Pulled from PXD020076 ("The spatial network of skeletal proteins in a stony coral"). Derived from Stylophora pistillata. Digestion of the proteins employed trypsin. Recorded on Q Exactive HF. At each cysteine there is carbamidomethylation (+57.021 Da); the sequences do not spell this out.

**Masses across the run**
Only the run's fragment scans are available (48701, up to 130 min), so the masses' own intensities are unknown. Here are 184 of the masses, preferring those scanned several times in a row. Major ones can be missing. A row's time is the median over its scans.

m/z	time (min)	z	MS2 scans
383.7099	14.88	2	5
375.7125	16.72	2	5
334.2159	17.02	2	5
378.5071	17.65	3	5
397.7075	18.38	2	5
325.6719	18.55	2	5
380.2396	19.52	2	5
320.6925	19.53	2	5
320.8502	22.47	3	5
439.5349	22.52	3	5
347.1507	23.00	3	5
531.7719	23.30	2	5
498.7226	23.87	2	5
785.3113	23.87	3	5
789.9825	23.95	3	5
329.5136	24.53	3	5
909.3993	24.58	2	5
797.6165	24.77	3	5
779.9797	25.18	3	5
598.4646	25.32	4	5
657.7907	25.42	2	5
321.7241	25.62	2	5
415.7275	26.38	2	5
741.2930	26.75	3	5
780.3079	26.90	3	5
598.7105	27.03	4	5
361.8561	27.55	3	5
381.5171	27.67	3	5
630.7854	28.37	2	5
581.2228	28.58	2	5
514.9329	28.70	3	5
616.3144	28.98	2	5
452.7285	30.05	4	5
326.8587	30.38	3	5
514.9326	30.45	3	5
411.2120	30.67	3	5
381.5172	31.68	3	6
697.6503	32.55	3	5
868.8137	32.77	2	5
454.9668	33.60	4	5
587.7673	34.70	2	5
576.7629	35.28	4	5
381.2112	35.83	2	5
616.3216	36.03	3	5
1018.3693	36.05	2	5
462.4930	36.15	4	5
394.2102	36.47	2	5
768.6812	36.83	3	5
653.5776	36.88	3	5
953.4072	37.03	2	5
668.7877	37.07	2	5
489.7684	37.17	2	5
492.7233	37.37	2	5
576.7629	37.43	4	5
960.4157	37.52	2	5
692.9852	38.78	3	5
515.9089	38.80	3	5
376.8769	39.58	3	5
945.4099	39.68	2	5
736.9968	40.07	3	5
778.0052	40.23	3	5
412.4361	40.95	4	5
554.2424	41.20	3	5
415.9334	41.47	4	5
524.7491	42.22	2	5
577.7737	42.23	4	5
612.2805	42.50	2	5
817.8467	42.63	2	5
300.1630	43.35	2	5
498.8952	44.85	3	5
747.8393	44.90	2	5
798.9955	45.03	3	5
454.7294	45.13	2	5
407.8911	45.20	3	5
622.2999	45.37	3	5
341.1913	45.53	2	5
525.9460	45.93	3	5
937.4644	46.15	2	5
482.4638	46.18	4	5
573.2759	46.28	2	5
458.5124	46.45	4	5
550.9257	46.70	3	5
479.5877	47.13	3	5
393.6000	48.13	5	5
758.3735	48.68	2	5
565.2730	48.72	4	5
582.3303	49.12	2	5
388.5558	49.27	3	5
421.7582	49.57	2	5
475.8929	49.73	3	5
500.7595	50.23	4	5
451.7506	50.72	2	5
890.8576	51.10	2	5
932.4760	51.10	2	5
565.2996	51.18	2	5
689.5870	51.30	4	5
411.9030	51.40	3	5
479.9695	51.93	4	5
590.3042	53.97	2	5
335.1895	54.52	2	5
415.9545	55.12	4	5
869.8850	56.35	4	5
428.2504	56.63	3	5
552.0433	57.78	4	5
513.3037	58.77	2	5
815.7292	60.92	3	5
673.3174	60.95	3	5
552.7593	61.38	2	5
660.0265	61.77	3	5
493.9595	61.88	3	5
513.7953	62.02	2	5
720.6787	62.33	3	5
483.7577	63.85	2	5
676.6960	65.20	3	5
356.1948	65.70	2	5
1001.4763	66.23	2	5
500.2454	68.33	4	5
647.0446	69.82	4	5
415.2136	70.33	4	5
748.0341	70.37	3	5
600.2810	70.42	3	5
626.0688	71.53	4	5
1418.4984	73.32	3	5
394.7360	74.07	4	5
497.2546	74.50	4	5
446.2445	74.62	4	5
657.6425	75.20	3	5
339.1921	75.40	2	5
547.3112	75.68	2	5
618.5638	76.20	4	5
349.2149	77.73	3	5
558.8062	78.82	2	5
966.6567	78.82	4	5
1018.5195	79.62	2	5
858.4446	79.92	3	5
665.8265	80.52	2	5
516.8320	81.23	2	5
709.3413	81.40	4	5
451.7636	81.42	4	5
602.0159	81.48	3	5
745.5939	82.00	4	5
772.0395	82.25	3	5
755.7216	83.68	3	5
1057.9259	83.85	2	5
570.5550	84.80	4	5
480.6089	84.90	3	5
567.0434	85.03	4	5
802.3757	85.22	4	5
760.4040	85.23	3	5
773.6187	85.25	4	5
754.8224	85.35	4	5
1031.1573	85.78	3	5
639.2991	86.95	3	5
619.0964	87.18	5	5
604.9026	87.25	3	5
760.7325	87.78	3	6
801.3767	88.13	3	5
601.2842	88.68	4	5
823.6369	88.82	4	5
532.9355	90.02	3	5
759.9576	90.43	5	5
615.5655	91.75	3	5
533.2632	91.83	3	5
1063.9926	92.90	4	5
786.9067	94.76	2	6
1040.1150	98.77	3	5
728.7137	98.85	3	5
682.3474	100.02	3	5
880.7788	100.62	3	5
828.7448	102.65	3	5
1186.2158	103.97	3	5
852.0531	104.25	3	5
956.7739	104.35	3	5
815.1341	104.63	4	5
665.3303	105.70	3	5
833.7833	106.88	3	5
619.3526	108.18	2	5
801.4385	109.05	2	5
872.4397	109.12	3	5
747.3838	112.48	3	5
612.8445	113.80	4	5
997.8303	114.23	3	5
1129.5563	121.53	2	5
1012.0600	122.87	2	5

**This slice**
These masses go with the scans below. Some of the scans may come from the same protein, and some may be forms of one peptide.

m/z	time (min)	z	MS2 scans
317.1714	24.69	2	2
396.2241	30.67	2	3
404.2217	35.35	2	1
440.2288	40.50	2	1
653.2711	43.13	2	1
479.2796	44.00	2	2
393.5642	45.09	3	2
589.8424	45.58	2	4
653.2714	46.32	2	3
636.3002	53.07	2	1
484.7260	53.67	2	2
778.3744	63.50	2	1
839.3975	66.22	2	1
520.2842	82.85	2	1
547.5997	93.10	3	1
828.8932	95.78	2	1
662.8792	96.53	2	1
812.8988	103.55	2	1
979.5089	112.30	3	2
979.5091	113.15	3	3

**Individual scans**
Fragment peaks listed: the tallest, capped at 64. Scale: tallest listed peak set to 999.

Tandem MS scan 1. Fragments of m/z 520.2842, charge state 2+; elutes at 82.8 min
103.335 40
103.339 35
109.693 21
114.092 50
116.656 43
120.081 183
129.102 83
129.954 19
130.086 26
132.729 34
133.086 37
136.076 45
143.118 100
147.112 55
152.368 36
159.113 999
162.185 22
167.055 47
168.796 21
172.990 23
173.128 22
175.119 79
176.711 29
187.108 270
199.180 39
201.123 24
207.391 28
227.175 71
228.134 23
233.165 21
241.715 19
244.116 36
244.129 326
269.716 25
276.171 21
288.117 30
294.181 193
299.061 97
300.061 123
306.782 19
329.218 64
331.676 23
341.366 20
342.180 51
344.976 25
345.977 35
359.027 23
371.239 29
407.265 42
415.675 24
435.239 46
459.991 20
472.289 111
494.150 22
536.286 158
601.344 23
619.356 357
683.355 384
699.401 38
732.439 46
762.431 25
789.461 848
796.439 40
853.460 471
Proposed peptide: SVGLFTLM[+15.9949]R
Match probability: 99%
Alternatives: none in contention
Fragment ions:
immonium F: 120.081
a2: 159.113
y1: 175.119
b2: 187.108
b3: 244.129
y5++: 342.180
y3-CH4SO: 371.239
y3: 435.239
y4-CH4SO: 472.289
y4: 536.286
y5-CH4SO: 619.356
y5: 683.355
y6-CH4SO: 732.439
y7-CH4SO: 789.461
y6: 796.439
y7: 853.460

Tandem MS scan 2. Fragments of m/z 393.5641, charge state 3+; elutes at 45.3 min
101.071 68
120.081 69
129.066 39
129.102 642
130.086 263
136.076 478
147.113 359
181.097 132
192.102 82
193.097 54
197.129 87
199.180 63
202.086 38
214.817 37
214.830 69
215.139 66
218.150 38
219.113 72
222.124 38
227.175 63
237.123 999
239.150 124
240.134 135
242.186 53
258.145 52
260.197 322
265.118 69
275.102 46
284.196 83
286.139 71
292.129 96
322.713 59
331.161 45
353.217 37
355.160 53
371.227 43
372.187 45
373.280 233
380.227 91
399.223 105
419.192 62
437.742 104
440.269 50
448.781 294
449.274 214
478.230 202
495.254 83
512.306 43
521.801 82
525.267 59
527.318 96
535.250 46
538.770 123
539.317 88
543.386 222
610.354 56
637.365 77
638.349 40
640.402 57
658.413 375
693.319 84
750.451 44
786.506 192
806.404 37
Proposed peptide: TYQKDGILLK
Match probability: 99%
Alternatives: none in contention
Fragment ions:
immonium Q: 101.071
y1-H2O: 129.102
y1-NH3: 130.086
immonium Y: 136.076
y1: 147.113
int(IL-CO): 199.180
int(IL): 227.175
a2: 237.123
y2-H2O: 242.186
y2: 260.197
b2: 265.118
int(GIL): 284.196
int(DGI): 286.139
int(YQ): 292.129
int(QKD): 372.187
y3: 373.280
int(DGIL): 399.223
y8-H2O++: 448.781
y8-NH3++: 449.274
int(YQKD): 535.250
y9++: 539.317
y5: 543.386
y6-H2O: 640.402
y6: 658.413
b6: 693.319
y7: 786.506
b7: 806.404

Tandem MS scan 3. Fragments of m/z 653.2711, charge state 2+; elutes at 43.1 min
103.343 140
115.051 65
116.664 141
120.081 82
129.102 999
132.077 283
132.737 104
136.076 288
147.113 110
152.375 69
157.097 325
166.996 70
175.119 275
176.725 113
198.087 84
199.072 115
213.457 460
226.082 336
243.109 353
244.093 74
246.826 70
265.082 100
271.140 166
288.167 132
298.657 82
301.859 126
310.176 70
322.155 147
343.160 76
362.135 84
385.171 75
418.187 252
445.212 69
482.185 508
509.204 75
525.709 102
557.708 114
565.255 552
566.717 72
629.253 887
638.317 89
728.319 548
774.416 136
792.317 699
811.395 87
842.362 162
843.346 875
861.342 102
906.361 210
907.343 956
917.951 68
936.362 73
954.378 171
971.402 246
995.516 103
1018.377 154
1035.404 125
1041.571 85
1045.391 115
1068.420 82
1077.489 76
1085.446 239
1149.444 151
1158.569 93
Proposed peptide: GVNQN[+0.9840]YFCM[+15.9949]R
Match probability: 95%
Alternatives: none in contention
Fragment ions:
immonium F: 120.081
a2: 129.102
immonium Y: 136.076
b2: 157.097
y1: 175.119
int(NQ): 243.109
int(QN[+0.9840]): 244.093
b3: 271.140
y2: 322.155
y3-CH4SO: 418.187
y3: 482.185
y4-CH4SO: 565.255
y8-NH3++: 566.717
y4: 629.253
y5-CH4SO: 728.319
y5: 792.317
y6-CH4SO: 843.346
y6: 907.343
y7-CH4SO: 971.402
y7-NH3: 1018.377
y7: 1035.404
y8-CH4SO: 1085.446
y8: 1149.444

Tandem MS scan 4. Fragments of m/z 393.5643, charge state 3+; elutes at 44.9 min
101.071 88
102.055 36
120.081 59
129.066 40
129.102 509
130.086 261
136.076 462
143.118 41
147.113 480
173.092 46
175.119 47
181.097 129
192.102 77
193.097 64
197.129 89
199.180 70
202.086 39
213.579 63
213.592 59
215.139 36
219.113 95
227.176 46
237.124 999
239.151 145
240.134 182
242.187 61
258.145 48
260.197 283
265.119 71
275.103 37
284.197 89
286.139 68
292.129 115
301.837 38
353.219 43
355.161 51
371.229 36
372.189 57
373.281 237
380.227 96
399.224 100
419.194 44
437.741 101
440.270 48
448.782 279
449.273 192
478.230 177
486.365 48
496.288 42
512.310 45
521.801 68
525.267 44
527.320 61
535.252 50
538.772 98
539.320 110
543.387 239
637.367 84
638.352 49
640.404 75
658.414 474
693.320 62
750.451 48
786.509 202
Same precursor as scan 2 and at about the same time. Shared peaks include that scan's b6, y1, y2, y3, y5, y6, y7 and y9++.
Proposed peptide: TYQKDGILLK
Match probability: 99%
Alternatives: none in contention
Fragment ions:
immonium Q: 101.071
y1-H2O: 129.102
y1-NH3: 130.086
immonium Y: 136.076
y1: 147.113
int(IL-CO): 199.180
int(IL): 227.176
a2: 237.124
y2-H2O: 242.187
y2: 260.197
b2: 265.119
int(GIL): 284.197
int(DGI): 286.139
int(YQ): 292.129
int(QKD): 372.189
y3: 373.281
int(DGIL): 399.224
y8-H2O++: 448.782
y8-NH3++: 449.273
y4: 486.365
int(YQKD): 535.252
y9++: 539.320
y5: 543.387
y6-H2O: 640.404
y6: 658.414
b6: 693.320
y7: 786.509

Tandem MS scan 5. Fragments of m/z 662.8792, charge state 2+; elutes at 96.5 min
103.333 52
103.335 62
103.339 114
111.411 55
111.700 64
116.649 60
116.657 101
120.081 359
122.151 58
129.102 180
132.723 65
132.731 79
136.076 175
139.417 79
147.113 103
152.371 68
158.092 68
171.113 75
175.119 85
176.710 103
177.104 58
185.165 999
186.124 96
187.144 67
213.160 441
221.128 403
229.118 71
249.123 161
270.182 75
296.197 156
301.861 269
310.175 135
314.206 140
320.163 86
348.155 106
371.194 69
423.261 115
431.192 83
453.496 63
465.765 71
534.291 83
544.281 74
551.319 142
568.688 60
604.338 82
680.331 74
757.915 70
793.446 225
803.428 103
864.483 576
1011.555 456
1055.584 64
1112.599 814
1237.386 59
Proposed peptide: VLTFAELQLYK
Match probability: 99%
Alternatives: none in contention
Fragment ions:
immonium F: 120.081
y1-H2O: 129.102
immonium Y: 136.076
y1: 147.113
a2: 185.165
b2: 213.160
int(TF-CO): 221.128
int(TF): 249.123
b3-H2O: 296.197
y2: 310.175
b3: 314.206
int(TFA): 320.163
int(FAE): 348.155
int(ELQ): 371.194
y3: 423.261
y4-NH3: 534.291
y4: 551.319
y10-H2O++: 604.338
y6: 793.446
y7: 864.483
y8: 1011.555
y9: 1112.599

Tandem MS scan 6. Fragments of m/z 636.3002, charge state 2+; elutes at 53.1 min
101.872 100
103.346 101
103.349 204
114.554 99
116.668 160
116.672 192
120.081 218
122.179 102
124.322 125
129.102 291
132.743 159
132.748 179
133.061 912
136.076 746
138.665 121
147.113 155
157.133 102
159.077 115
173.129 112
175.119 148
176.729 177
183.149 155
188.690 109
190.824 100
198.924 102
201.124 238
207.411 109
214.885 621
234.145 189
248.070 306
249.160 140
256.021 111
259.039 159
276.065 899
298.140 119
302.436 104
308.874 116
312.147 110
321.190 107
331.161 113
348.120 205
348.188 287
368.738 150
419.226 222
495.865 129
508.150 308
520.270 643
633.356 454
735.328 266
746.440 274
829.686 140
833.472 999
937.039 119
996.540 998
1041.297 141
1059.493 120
Proposed peptide: DCYSLITANSK
Match probability: 99%
Alternatives: none in contention
Fragment ions:
y1-H2O: 129.102
immonium Y: 136.076
y1: 147.113
int(SL-CO): 173.129
int(SL): 201.124
y2: 234.145
a2: 248.070
b2: 276.065
y3-NH3: 331.161
y3: 348.188
y4: 419.226
b4-H2O: 508.150
y5: 520.270
y6: 633.356
y7: 746.440
y8: 833.472
y9: 996.540

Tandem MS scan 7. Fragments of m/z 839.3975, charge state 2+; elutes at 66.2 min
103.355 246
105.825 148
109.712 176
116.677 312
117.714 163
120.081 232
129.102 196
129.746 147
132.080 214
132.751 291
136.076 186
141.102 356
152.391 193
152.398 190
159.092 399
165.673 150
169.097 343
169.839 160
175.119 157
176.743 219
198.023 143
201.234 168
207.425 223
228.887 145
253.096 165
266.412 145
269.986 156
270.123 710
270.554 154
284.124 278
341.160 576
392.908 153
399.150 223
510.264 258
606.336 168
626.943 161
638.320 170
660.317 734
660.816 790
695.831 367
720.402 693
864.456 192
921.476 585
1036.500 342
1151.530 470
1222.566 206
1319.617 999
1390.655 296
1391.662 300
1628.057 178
Proposed peptide: WTAPADDGGSPITAYR
Match probability: 99%
Alternatives: none in contention
Fragment ions:
immonium Y: 136.076
int(AP-CO): 141.102
immonium W: 159.092
int(AP): 169.097
y1: 175.119
b2-H2O: 270.123
int(PAD): 284.124
b3-H2O: 341.160
int(PADD): 399.150
y4: 510.264
y13++: 660.317
y13++ M+1: 660.816
y14++: 695.831
y6: 720.402
y8: 864.456
y9: 921.476
y10: 1036.500
y11: 1151.530
y12: 1222.566
y13: 1319.617
y14: 1390.655
y14 M+1: 1391.662

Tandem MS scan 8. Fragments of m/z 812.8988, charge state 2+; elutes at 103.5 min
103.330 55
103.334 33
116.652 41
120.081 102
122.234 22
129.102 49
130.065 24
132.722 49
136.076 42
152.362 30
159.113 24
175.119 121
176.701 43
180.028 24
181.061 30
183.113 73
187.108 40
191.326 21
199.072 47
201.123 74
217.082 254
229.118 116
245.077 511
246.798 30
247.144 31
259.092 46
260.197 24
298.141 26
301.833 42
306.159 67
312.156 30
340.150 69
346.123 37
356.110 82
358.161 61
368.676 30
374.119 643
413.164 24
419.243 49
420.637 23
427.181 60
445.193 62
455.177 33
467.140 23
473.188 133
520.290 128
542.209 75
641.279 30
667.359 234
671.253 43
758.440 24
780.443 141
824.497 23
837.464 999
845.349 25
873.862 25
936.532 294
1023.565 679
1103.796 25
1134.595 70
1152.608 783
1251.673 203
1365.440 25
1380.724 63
Proposed peptide: DEEVESVGLFTLMR
Match probability: 99%
Alternatives: none in contention
Fragment ions:
immonium F: 120.081
int(SV-CO): 159.113
y1: 175.119
int(SV): 187.108
int(EV-CO): 201.123
a2: 217.082
int(EV): 229.118
b2: 245.077
int(EE): 259.092
y2: 306.159
int(EEV-H2O): 340.150
a3: 346.123
b3-H2O: 356.110
int(EEV): 358.161
b3: 374.119
y3: 419.243
a4: 445.193
b4-H2O: 455.177
b4: 473.188
y4: 520.290
y5: 667.359
b6-H2O: 671.253
y6: 780.443
y7: 837.464
b8: 845.349
y8: 936.532
y9: 1023.565
y10-H2O: 1134.595
y10: 1152.608
y11: 1251.673
y12: 1380.724

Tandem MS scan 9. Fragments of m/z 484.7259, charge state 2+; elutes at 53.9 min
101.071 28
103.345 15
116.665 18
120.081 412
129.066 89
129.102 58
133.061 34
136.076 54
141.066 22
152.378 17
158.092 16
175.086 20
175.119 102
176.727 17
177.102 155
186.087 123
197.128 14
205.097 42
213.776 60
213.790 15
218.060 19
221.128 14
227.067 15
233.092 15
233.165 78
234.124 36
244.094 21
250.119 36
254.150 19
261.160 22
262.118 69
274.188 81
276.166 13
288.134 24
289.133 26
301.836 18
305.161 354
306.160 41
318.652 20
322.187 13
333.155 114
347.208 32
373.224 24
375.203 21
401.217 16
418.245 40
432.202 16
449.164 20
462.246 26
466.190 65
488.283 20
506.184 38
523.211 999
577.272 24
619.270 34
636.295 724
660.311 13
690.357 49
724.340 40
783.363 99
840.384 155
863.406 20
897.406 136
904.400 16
Proposed peptide: AGGFIGCMR
Match probability: 99%
Alternatives: none in contention
Fragment ions:
a2: 101.071
immonium F: 120.081
b2: 129.066
a3: 158.092
y1: 175.119
int(GF-CO): 177.102
b3: 186.087
int(GF): 205.097
int(GC): 218.060
int(FI-CO): 233.165
int(FI): 261.160
int(GGF): 262.118
y2-NH3: 289.133
a4: 305.161
y2: 306.160
y5++: 318.652
b4: 333.155
int(GGFI): 375.203
y3-NH3: 449.164
y3: 466.190
y4-NH3: 506.184
y4: 523.211
y5-NH3: 619.270
y5: 636.295
y6: 783.363
y7: 840.384
y8: 897.406

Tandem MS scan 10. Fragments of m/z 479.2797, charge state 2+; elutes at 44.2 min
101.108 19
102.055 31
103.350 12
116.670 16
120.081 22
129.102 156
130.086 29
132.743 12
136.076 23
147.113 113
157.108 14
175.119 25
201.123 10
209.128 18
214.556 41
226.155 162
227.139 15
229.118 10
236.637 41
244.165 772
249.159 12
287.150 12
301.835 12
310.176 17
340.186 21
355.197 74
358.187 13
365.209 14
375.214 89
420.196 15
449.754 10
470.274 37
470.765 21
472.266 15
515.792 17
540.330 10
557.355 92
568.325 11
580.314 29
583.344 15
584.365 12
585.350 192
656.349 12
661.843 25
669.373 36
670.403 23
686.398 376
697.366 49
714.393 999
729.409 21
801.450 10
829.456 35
Proposed peptide: RFAPLEPK
Match probability: 99%
Alternatives: none in contention
Fragment ions:
immonium K: 101.108
immonium E: 102.055
immonium F: 120.081
y1-H2O: 129.102
y1-NH3: 130.086
y1: 147.113
y2-H2O: 226.155
y2-NH3: 227.139
b4++: 236.637
y2: 244.165
b2-NH3: 287.150
int(PLE): 340.186
y3-H2O: 355.197
b3-NH3: 358.187
b3: 375.214
precursor-H2O++: 470.274
precursor-NH3++: 470.765
b4: 472.266
a5: 557.355
b5-NH3: 568.325
y5: 583.344
b5: 585.350
a6: 686.398
b6-NH3: 697.366
b6: 714.393
y7: 801.450

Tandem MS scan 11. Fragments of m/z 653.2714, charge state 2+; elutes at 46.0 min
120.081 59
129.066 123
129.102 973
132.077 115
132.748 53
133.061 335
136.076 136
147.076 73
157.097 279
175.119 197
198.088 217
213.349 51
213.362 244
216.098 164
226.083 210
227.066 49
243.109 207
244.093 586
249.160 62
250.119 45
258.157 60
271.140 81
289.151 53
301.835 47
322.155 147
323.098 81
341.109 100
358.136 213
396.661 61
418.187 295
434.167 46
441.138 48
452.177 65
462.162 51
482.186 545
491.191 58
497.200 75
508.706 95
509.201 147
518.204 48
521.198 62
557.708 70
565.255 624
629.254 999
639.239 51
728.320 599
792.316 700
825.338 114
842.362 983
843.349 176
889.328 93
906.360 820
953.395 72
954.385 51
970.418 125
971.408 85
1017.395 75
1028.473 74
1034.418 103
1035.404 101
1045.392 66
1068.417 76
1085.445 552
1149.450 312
The same precursor as scan 3, but 3 min later. A modification may sit on another residue here, which would move the fragments between the two sites. Recurring here: scan 3's b3, y1, y2, y3, y4, y5, y7 and y8.
Proposed peptide: GVNQ[+0.9840]NYFCM[+15.9949]R
Match probability: 75%
Alternatives: GVN[+0.9840]QNYFCM[+15.9949]R (20%)
The peaks do not settle the modification site.
Fragment ions for the first candidate:
immonium F: 120.081
a2: 129.102
immonium Y: 136.076
b2: 157.097
y1: 175.119
int(NQ[+0.9840]-CO): 216.098
int(NQ[+0.9840]): 244.093
y2-CH4SO: 258.157
b3: 271.140
y2: 322.155
int(NQ[+0.9840]N): 358.136
y5++: 396.661
y3-CH4SO: 418.187
y3: 482.186
b5-NH3: 497.200
y7++: 518.204
int(NQ[+0.9840]NY): 521.198
y4-CH4SO: 565.255
y4: 629.254
y5-CH4SO: 728.320
y5: 792.316
y6-CH4SO: 842.362
y6-NH3: 889.328
y6: 906.360
y7-CH4SO: 971.408
y7: 1035.404
y8-CH4SO: 1085.445
y8: 1149.450

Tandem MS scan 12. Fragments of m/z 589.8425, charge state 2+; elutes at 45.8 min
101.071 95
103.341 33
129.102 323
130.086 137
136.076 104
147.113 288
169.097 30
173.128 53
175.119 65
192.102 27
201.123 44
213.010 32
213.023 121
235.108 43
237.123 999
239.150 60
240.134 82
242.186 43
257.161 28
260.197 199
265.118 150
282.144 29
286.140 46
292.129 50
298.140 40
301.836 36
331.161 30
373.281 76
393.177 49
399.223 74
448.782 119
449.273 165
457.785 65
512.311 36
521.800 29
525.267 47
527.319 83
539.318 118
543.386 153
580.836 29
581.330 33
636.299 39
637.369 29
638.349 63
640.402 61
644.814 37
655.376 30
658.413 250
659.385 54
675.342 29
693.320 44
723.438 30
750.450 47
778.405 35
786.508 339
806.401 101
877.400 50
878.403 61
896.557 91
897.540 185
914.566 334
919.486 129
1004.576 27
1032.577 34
Same neutral mass as scan 2, in a different charge state. Shared peaks include that scan's b7, y1, y2, y3, y5, y6, y7 and y9++.
Proposed peptide: TYQKDGILLK
Match probability: 99%
Alternatives: none in contention
Fragment ions:
immonium Q: 101.071
y1-H2O: 129.102
y1-NH3: 130.086
immonium Y: 136.076
y1: 147.113
a2: 237.123
y2-H2O: 242.186
int(QK): 257.161
y2: 260.197
b2: 265.118
int(DGI): 286.140
int(YQ): 292.129
y3: 373.281
b3: 393.177
int(DGIL): 399.223
y8-H2O++: 448.782
y8-NH3++: 449.273
y8++: 457.785
y9++: 539.318
y5: 543.386
precursor-H2O++: 580.836
precursor-NH3++: 581.330
b5: 636.299
y6-H2O: 640.402
y6: 658.413
b6: 693.320
a7: 778.405
y7: 786.508
b7: 806.401
y8-H2O: 896.557
y8-NH3: 897.540
y8: 914.566
b8: 919.486
a9: 1004.576
b9: 1032.577

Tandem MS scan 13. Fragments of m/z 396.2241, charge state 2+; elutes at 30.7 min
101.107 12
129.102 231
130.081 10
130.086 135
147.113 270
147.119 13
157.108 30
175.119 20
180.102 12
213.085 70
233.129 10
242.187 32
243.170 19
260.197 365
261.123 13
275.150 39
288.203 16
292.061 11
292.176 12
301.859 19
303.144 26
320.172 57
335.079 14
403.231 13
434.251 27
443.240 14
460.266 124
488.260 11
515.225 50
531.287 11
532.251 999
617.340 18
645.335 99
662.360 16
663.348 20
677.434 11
Proposed peptide: no confident match

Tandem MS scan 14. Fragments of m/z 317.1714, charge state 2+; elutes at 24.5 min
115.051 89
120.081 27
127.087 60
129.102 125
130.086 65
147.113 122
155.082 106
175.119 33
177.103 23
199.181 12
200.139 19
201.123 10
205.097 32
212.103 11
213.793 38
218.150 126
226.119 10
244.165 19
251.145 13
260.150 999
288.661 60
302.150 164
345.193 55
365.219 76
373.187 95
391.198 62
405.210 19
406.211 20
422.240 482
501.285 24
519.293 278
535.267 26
Proposed peptide: GGPGFAK
Match probability: 99%
Alternatives: none in contention
Fragment ions:
b2: 115.051
immonium F: 120.081
int(GP-CO): 127.087
y1-H2O: 129.102
y1-NH3: 130.086
y1: 147.113
int(GP): 155.082
int(GF-CO): 177.103
y2-H2O: 200.139
y2-NH3: 201.123
int(GF): 205.097
b3: 212.103
y2: 218.150
y5++: 260.150
y6++: 288.661
int(PGF): 302.150
y3: 365.219
int(PGFA): 373.187
y4-NH3: 405.210
y4: 422.240
y5: 519.293

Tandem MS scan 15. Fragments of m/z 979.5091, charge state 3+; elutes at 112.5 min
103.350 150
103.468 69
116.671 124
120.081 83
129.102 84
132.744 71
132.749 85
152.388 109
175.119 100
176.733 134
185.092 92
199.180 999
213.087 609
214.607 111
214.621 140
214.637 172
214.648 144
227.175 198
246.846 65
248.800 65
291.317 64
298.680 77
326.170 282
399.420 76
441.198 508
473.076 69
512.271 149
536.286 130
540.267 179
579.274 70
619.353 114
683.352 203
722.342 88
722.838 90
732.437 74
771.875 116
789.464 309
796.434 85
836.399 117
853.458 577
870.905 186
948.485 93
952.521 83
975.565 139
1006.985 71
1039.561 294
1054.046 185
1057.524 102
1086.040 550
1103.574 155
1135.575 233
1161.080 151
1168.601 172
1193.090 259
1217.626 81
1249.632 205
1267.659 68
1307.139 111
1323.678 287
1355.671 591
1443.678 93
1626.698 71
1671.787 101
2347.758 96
Against scan 1, this peptide measures about 1896.95 Da heavier. Shared peaks include scan 1's y1, y4, y5, y6 and y7.
Proposed peptide: IIPDIDVGFAVRDEEVESVGLFTLM[+15.9949]R
Match probability: 99%
Alternatives: none in contention
Fragment ions:
immonium F: 120.081
y1: 175.119
int(PD-CO): 185.092
a2: 199.180
int(PD): 213.087
b2: 227.175
int(IPD): 326.170
int(PDID): 441.198
y4: 536.286
int(PDIDV): 540.267
y5-CH4SO: 619.353
y5: 683.352
y6-CH4SO: 732.437
y7-CH4SO: 789.464
y6: 796.434
y7: 853.458
y16++: 948.485
y8: 952.521
y9-CH4SO: 975.565
y9: 1039.561
y19-CH4SO++: 1054.046
y18++: 1057.524
y19++: 1086.040
y20-CH4SO++: 1103.574
y20++: 1135.575
y10: 1168.601
y21++: 1193.090
y22-CH4SO++: 1217.626
y22++: 1249.632
y11: 1267.659
y23++: 1307.139
y24-CH4SO++: 1323.678
y24++: 1355.671

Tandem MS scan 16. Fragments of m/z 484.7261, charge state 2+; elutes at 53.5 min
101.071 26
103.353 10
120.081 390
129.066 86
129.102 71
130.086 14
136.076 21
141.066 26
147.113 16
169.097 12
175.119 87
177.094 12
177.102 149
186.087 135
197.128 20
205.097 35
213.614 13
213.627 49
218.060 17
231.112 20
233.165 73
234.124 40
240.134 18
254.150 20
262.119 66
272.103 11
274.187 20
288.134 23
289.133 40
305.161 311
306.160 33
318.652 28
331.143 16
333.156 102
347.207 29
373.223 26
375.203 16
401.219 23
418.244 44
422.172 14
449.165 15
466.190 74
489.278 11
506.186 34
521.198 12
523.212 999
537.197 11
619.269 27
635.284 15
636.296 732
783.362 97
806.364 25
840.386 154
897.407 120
The same precursor as scan 9 and at about the same time. Shared peaks include scan 9's y2, y3, y4, y5, y5++, y6, y7 and y8.
Proposed peptide: AGGFIGCMR
Match probability: 99%
Alternatives: none in contention
Fragment ions:
a2: 101.071
immonium F: 120.081
b2: 129.066
y1: 175.119
int(GF-CO): 177.102
b3: 186.087
int(GF): 205.097
int(GC): 218.060
int(GGF): 262.119
y2-NH3: 289.133
a4: 305.161
y2: 306.160
y5++: 318.652
int(IGC): 331.143
b4: 333.156
int(GGFI): 375.203
y3-NH3: 449.165
y3: 466.190
y4-NH3: 506.186
y4: 523.212
y5-NH3: 619.269
y5: 636.296
y6: 783.362
y7: 840.386
y8: 897.407

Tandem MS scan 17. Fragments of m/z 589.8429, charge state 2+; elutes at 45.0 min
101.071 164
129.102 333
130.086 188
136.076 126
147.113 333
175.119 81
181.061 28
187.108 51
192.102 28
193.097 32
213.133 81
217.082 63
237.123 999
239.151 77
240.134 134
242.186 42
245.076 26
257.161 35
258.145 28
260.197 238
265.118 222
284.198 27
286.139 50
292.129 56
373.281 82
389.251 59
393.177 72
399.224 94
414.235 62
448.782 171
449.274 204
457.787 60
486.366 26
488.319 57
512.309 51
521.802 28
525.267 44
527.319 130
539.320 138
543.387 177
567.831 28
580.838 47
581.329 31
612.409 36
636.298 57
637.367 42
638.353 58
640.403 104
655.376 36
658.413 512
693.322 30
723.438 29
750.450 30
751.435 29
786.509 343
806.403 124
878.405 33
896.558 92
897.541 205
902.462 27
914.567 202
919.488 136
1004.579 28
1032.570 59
Same neutral mass as scan 4, at another charge and at about the same time. The peaks in common include that scan's y1, y2, y3, y4, y5, y6, y7 and y9++.
Proposed peptide: TYQKDGILLK
Match probability: 99%
Alternatives: none in contention
Fragment ions:
immonium Q: 101.071
y1-H2O: 129.102
y1-NH3: 130.086
immonium Y: 136.076
y1: 147.113
a2: 237.123
y2-H2O: 242.186
int(QK): 257.161
y2: 260.197
b2: 265.118
int(GIL): 284.198
int(DGI): 286.139
int(YQ): 292.129
y3: 373.281
b3: 393.177
int(DGIL): 399.224
int(KDGI): 414.235
y8-H2O++: 448.782
y8-NH3++: 449.274
y8++: 457.787
y4: 486.366
y9++: 539.320
y5: 543.387
precursor-H2O++: 580.838
precursor-NH3++: 581.329
b5: 636.298
y6-H2O: 640.403
y6: 658.413
b6: 693.322
y7: 786.509
b7: 806.403
y8-H2O: 896.558
y8-NH3: 897.541
b8-NH3: 902.462
y8: 914.567
b8: 919.488
a9: 1004.579
b9: 1032.570

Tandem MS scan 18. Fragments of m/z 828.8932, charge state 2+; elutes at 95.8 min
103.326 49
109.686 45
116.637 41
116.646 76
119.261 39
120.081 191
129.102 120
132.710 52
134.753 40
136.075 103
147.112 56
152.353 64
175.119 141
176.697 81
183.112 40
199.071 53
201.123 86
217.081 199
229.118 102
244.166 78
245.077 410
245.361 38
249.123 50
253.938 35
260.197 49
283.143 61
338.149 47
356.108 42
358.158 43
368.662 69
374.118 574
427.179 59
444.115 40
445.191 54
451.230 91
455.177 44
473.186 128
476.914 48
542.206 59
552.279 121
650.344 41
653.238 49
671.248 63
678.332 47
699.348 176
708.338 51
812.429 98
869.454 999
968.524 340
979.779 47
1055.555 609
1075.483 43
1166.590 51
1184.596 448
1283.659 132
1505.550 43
Against scan 8, the neutral mass is about 31.99 Da heavier. Shared peaks include scan 8's b2, b3, b4 and y1. Moved by the same mass: that scan's y2 to 338.149, y3 to 451.230, y4 to 552.279, y5 to 699.348, y6 to 812.429.
Proposed peptide: DEEVESVGLFTLM[+31.9898]R
Match probability: 90%
Alternatives: none in contention
Fragment ions:
immonium F: 120.081
y1: 175.119
int(EV-CO): 201.123
a2: 217.081
int(EV): 229.118
b2: 245.077
int(FT): 249.123
y2: 338.149
b3-H2O: 356.108
int(EEV): 358.158
b3: 374.118
a4: 445.191
y3: 451.230
b4-H2O: 455.177
b4: 473.186
y4: 552.279
b6-H2O: 671.248
y5: 699.348
y6: 812.429
y7: 869.454
y8: 968.524
y9: 1055.555
y10-H2O: 1166.590
y10: 1184.596
y11: 1283.659

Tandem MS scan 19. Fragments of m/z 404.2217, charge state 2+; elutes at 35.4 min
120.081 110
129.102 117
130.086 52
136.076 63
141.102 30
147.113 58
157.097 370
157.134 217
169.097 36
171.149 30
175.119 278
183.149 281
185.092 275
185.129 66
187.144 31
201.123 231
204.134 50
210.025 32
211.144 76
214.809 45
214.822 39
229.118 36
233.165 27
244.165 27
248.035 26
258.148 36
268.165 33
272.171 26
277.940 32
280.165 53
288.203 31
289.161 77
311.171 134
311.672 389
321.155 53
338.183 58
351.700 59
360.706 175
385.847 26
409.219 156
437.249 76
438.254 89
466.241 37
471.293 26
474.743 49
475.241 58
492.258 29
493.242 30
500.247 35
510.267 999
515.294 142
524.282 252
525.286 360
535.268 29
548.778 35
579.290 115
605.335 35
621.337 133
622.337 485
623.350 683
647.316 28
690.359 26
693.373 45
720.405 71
Relative to scan 7, the neutral mass is about 870.35 Da lighter. The peaks in common include scan 7's y1, y4 and y6.
Proposed peptide: SPITAYR
Match probability: 99%
Alternatives: none in contention
Fragment ions:
immonium Y: 136.076
a2: 157.097
y1: 175.119
int(PI-CO): 183.149
b2: 185.092
int(PI): 211.144
b3-H2O: 280.165
y2-NH3: 321.155
y2: 338.183
y6-H2O++: 351.700
y6++: 360.706
y3: 409.219
y4-H2O: 492.258
y4-NH3: 493.242
y4: 510.267
y5-H2O: 605.335
y5: 623.350
y6: 720.405

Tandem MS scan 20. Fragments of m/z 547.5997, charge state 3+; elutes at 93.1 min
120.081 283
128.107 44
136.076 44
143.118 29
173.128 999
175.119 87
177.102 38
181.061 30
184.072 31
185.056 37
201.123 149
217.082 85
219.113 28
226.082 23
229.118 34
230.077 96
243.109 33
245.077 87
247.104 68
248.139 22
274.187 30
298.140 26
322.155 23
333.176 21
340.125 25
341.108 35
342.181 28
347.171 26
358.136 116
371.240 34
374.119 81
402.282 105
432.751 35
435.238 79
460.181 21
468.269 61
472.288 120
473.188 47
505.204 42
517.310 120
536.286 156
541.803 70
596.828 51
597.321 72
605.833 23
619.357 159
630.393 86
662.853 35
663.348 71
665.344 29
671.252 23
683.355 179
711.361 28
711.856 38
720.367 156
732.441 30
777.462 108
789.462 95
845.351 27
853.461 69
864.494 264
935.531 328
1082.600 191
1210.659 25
Relative to scan 8, this peptide measures about 15.99 Da heavier. Recurring here: that scan's b2, b3, b4, b8 and y1. Shifted by that mass: that scan's y2 to 322.155, y3 to 435.238, y4 to 536.286, y5 to 683.355, y7 to 853.461.
Proposed peptide: DEEVESVGLFTLM[+15.9949]R
Match probability: 99%
Alternatives: none in contention
Fragment ions:
immonium F: 120.081
y1: 175.119
a2: 217.082
b2: 245.077
y2: 322.155
y5-H2O++: 333.176
y5++: 342.181
y3-CH4SO: 371.240
b3: 374.119
y3: 435.238
y4-CH4SO: 472.288
b4: 473.188
y4: 536.286
y5-CH4SO: 619.357
y5-H2O: 665.344
b6-H2O: 671.252
y5: 683.355
y6-CH4SO: 732.441
y7-CH4SO: 789.462
b8: 845.351
y7: 853.461

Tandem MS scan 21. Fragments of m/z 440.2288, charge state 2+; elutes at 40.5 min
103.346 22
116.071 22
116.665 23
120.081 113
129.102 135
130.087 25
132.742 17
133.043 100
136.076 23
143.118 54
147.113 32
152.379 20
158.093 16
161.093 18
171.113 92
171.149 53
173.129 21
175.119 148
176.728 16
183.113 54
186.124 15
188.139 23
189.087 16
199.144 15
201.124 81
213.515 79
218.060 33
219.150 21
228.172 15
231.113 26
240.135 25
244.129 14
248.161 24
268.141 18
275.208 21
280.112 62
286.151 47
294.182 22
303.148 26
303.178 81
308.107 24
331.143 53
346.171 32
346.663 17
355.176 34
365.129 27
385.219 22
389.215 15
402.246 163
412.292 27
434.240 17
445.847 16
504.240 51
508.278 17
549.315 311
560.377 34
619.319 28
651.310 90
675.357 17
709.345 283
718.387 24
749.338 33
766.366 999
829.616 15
Proposed peptide: IGCFVQR
Match probability: 99%
Alternatives: none in contention
Fragment ions:
immonium F: 120.081
immonium C(cam): 133.043
a2: 143.118
y1-NH3: 158.093
b2: 171.113
y1: 175.119
int(GC): 218.060
int(CF-CO): 280.112
y2-NH3: 286.151
a3: 303.148
y2: 303.178
int(CF): 308.107
b3: 331.143
y5-NH3++: 346.663
y5++: 355.176
int(GCF): 365.129
y3-NH3: 385.219
y3: 402.246
y4: 549.315
y5: 709.345
y6-NH3: 749.338
y6: 766.366

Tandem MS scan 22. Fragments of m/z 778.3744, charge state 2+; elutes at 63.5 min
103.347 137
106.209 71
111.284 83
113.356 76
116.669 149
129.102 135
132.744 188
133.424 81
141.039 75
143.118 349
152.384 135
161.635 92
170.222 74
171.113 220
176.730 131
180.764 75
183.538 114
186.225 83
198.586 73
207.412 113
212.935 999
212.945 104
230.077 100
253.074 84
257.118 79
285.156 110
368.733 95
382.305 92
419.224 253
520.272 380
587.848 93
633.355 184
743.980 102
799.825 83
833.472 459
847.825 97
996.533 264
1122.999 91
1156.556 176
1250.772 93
Against scan 6, this peptide measures about 284.15 Da heavier. Shared peaks include scan 6's y4, y5, y6, y8 and y9.
Proposed peptide: GINDCYSLITANSK
Match probability: 99%
Alternatives: none in contention
Fragment ions:
y1-H2O: 129.102
a2: 143.118
b2: 171.113
b3: 285.156
y4: 419.224
y5: 520.272
y6: 633.355
y8: 833.472
y9: 996.533
y10: 1156.556

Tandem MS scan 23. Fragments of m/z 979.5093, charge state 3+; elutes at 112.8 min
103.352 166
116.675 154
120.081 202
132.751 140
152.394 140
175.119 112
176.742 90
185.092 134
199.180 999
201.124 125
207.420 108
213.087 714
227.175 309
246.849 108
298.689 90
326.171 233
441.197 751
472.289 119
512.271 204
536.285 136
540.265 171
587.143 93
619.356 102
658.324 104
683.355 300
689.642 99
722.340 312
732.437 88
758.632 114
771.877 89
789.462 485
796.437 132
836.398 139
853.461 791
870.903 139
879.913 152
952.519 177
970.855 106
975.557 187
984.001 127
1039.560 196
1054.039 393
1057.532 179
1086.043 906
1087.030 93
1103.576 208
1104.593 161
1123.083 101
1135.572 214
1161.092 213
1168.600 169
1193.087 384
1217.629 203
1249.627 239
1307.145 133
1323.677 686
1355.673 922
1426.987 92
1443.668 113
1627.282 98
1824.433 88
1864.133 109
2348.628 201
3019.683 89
The same precursor as scan 15 and at about the same time. Shared peaks include that scan's y10, y18++, y19++, y20++, y21++, y22++, y23++ and y24++.
Proposed peptide: IIPDIDVGFAVRDEEVESVGLFTLM[+15.9949]R
Match probability: 99%
Alternatives: none in contention
Fragment ions:
immonium F: 120.081
y1: 175.119
int(PD-CO): 185.092
a2: 199.180
int(PD): 213.087
b2: 227.175
int(IPD): 326.171
int(PDID): 441.197
y4-CH4SO: 472.289
y4: 536.285
int(PDIDV): 540.265
y5-CH4SO: 619.356
y5: 683.355
y6-CH4SO: 732.437
y7-CH4SO: 789.462
y6: 796.437
y7: 853.461
y9-CH4SO: 975.557
y17++: 984.001
y9: 1039.560
y19-CH4SO++: 1054.039
y18++: 1057.532
y19++: 1086.043
y20-CH4SO++: 1103.576
y20++: 1135.572
y21-CH4SO++: 1161.092
y10: 1168.600
y21++: 1193.087
y22-CH4SO++: 1217.629
y22++: 1249.627
y23++: 1307.145
y24-CH4SO++: 1323.677
y24++: 1355.673

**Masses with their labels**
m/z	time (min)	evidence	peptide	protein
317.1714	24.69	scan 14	GGPGFAK	HMCN1
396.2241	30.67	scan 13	not assigned	-
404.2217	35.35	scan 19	SPITAYR	Ttn
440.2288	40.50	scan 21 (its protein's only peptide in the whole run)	IGCFVQR	ADAMTS18 (rests on one peptide)
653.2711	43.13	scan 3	GVNQN[+0.9840]YFCM[+15.9949]R	HMCN1
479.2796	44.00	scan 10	RFAPLEPK	HMCN1
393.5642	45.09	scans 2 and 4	TYQKDGILLK	Neurexin-like protein (M1SN50)
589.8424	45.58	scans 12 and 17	TYQKDGILLK	Neurexin-like protein (M1SN50)
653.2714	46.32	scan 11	GVNQ[+0.9840]NYFCM[+15.9949]R (site uncertain)	HMCN1
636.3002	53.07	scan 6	DCYSLITANSK	HMCN1
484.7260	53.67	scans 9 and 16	AGGFIGCMR	Neurexin-like protein (M1SN50)
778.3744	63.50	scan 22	GINDCYSLITANSK	HMCN1
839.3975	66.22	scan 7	WTAPADDGGSPITAYR	Ttn
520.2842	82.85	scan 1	SVGLFTLM[+15.9949]R	a variant or close relative of HMCN1
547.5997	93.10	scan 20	DEEVESVGLFTLM[+15.9949]R	a variant or close relative of HMCN1
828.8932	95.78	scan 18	DEEVESVGLFTLM[+31.9898]R	a variant or close relative of HMCN1
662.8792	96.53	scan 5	VLTFAELQLYK	dpp
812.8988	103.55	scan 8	DEEVESVGLFTLMR	a variant or close relative of HMCN1
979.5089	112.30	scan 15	IIPDIDVGFAVRDEEVESVGLFTLM[+15.9949]R	a variant or close relative of HMCN1
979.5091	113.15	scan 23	IIPDIDVGFAVRDEEVESVGLFTLM[+15.9949]R	a variant or close relative of HMCN1

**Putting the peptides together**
- Scans 1, 3, 6, 8, 10, 11, 14, 15, 18, 20, 22 and 23: 8 peptides of Hemicentin-1 (HMCN1, A0A2B4SKM3) or of its close relatives.
- Scans 2, 4, 9, 12, 16 and 17: 2 peptides of Neurexin-like protein (M1SN50). These scans cover residues 161-170 and 258-266 of its 344 residues.
- Scans 7 and 19: 2 peptides of Titin (Ttn, A0A2B4RET2). These scans cover residues 586-601 of its 1247 residues.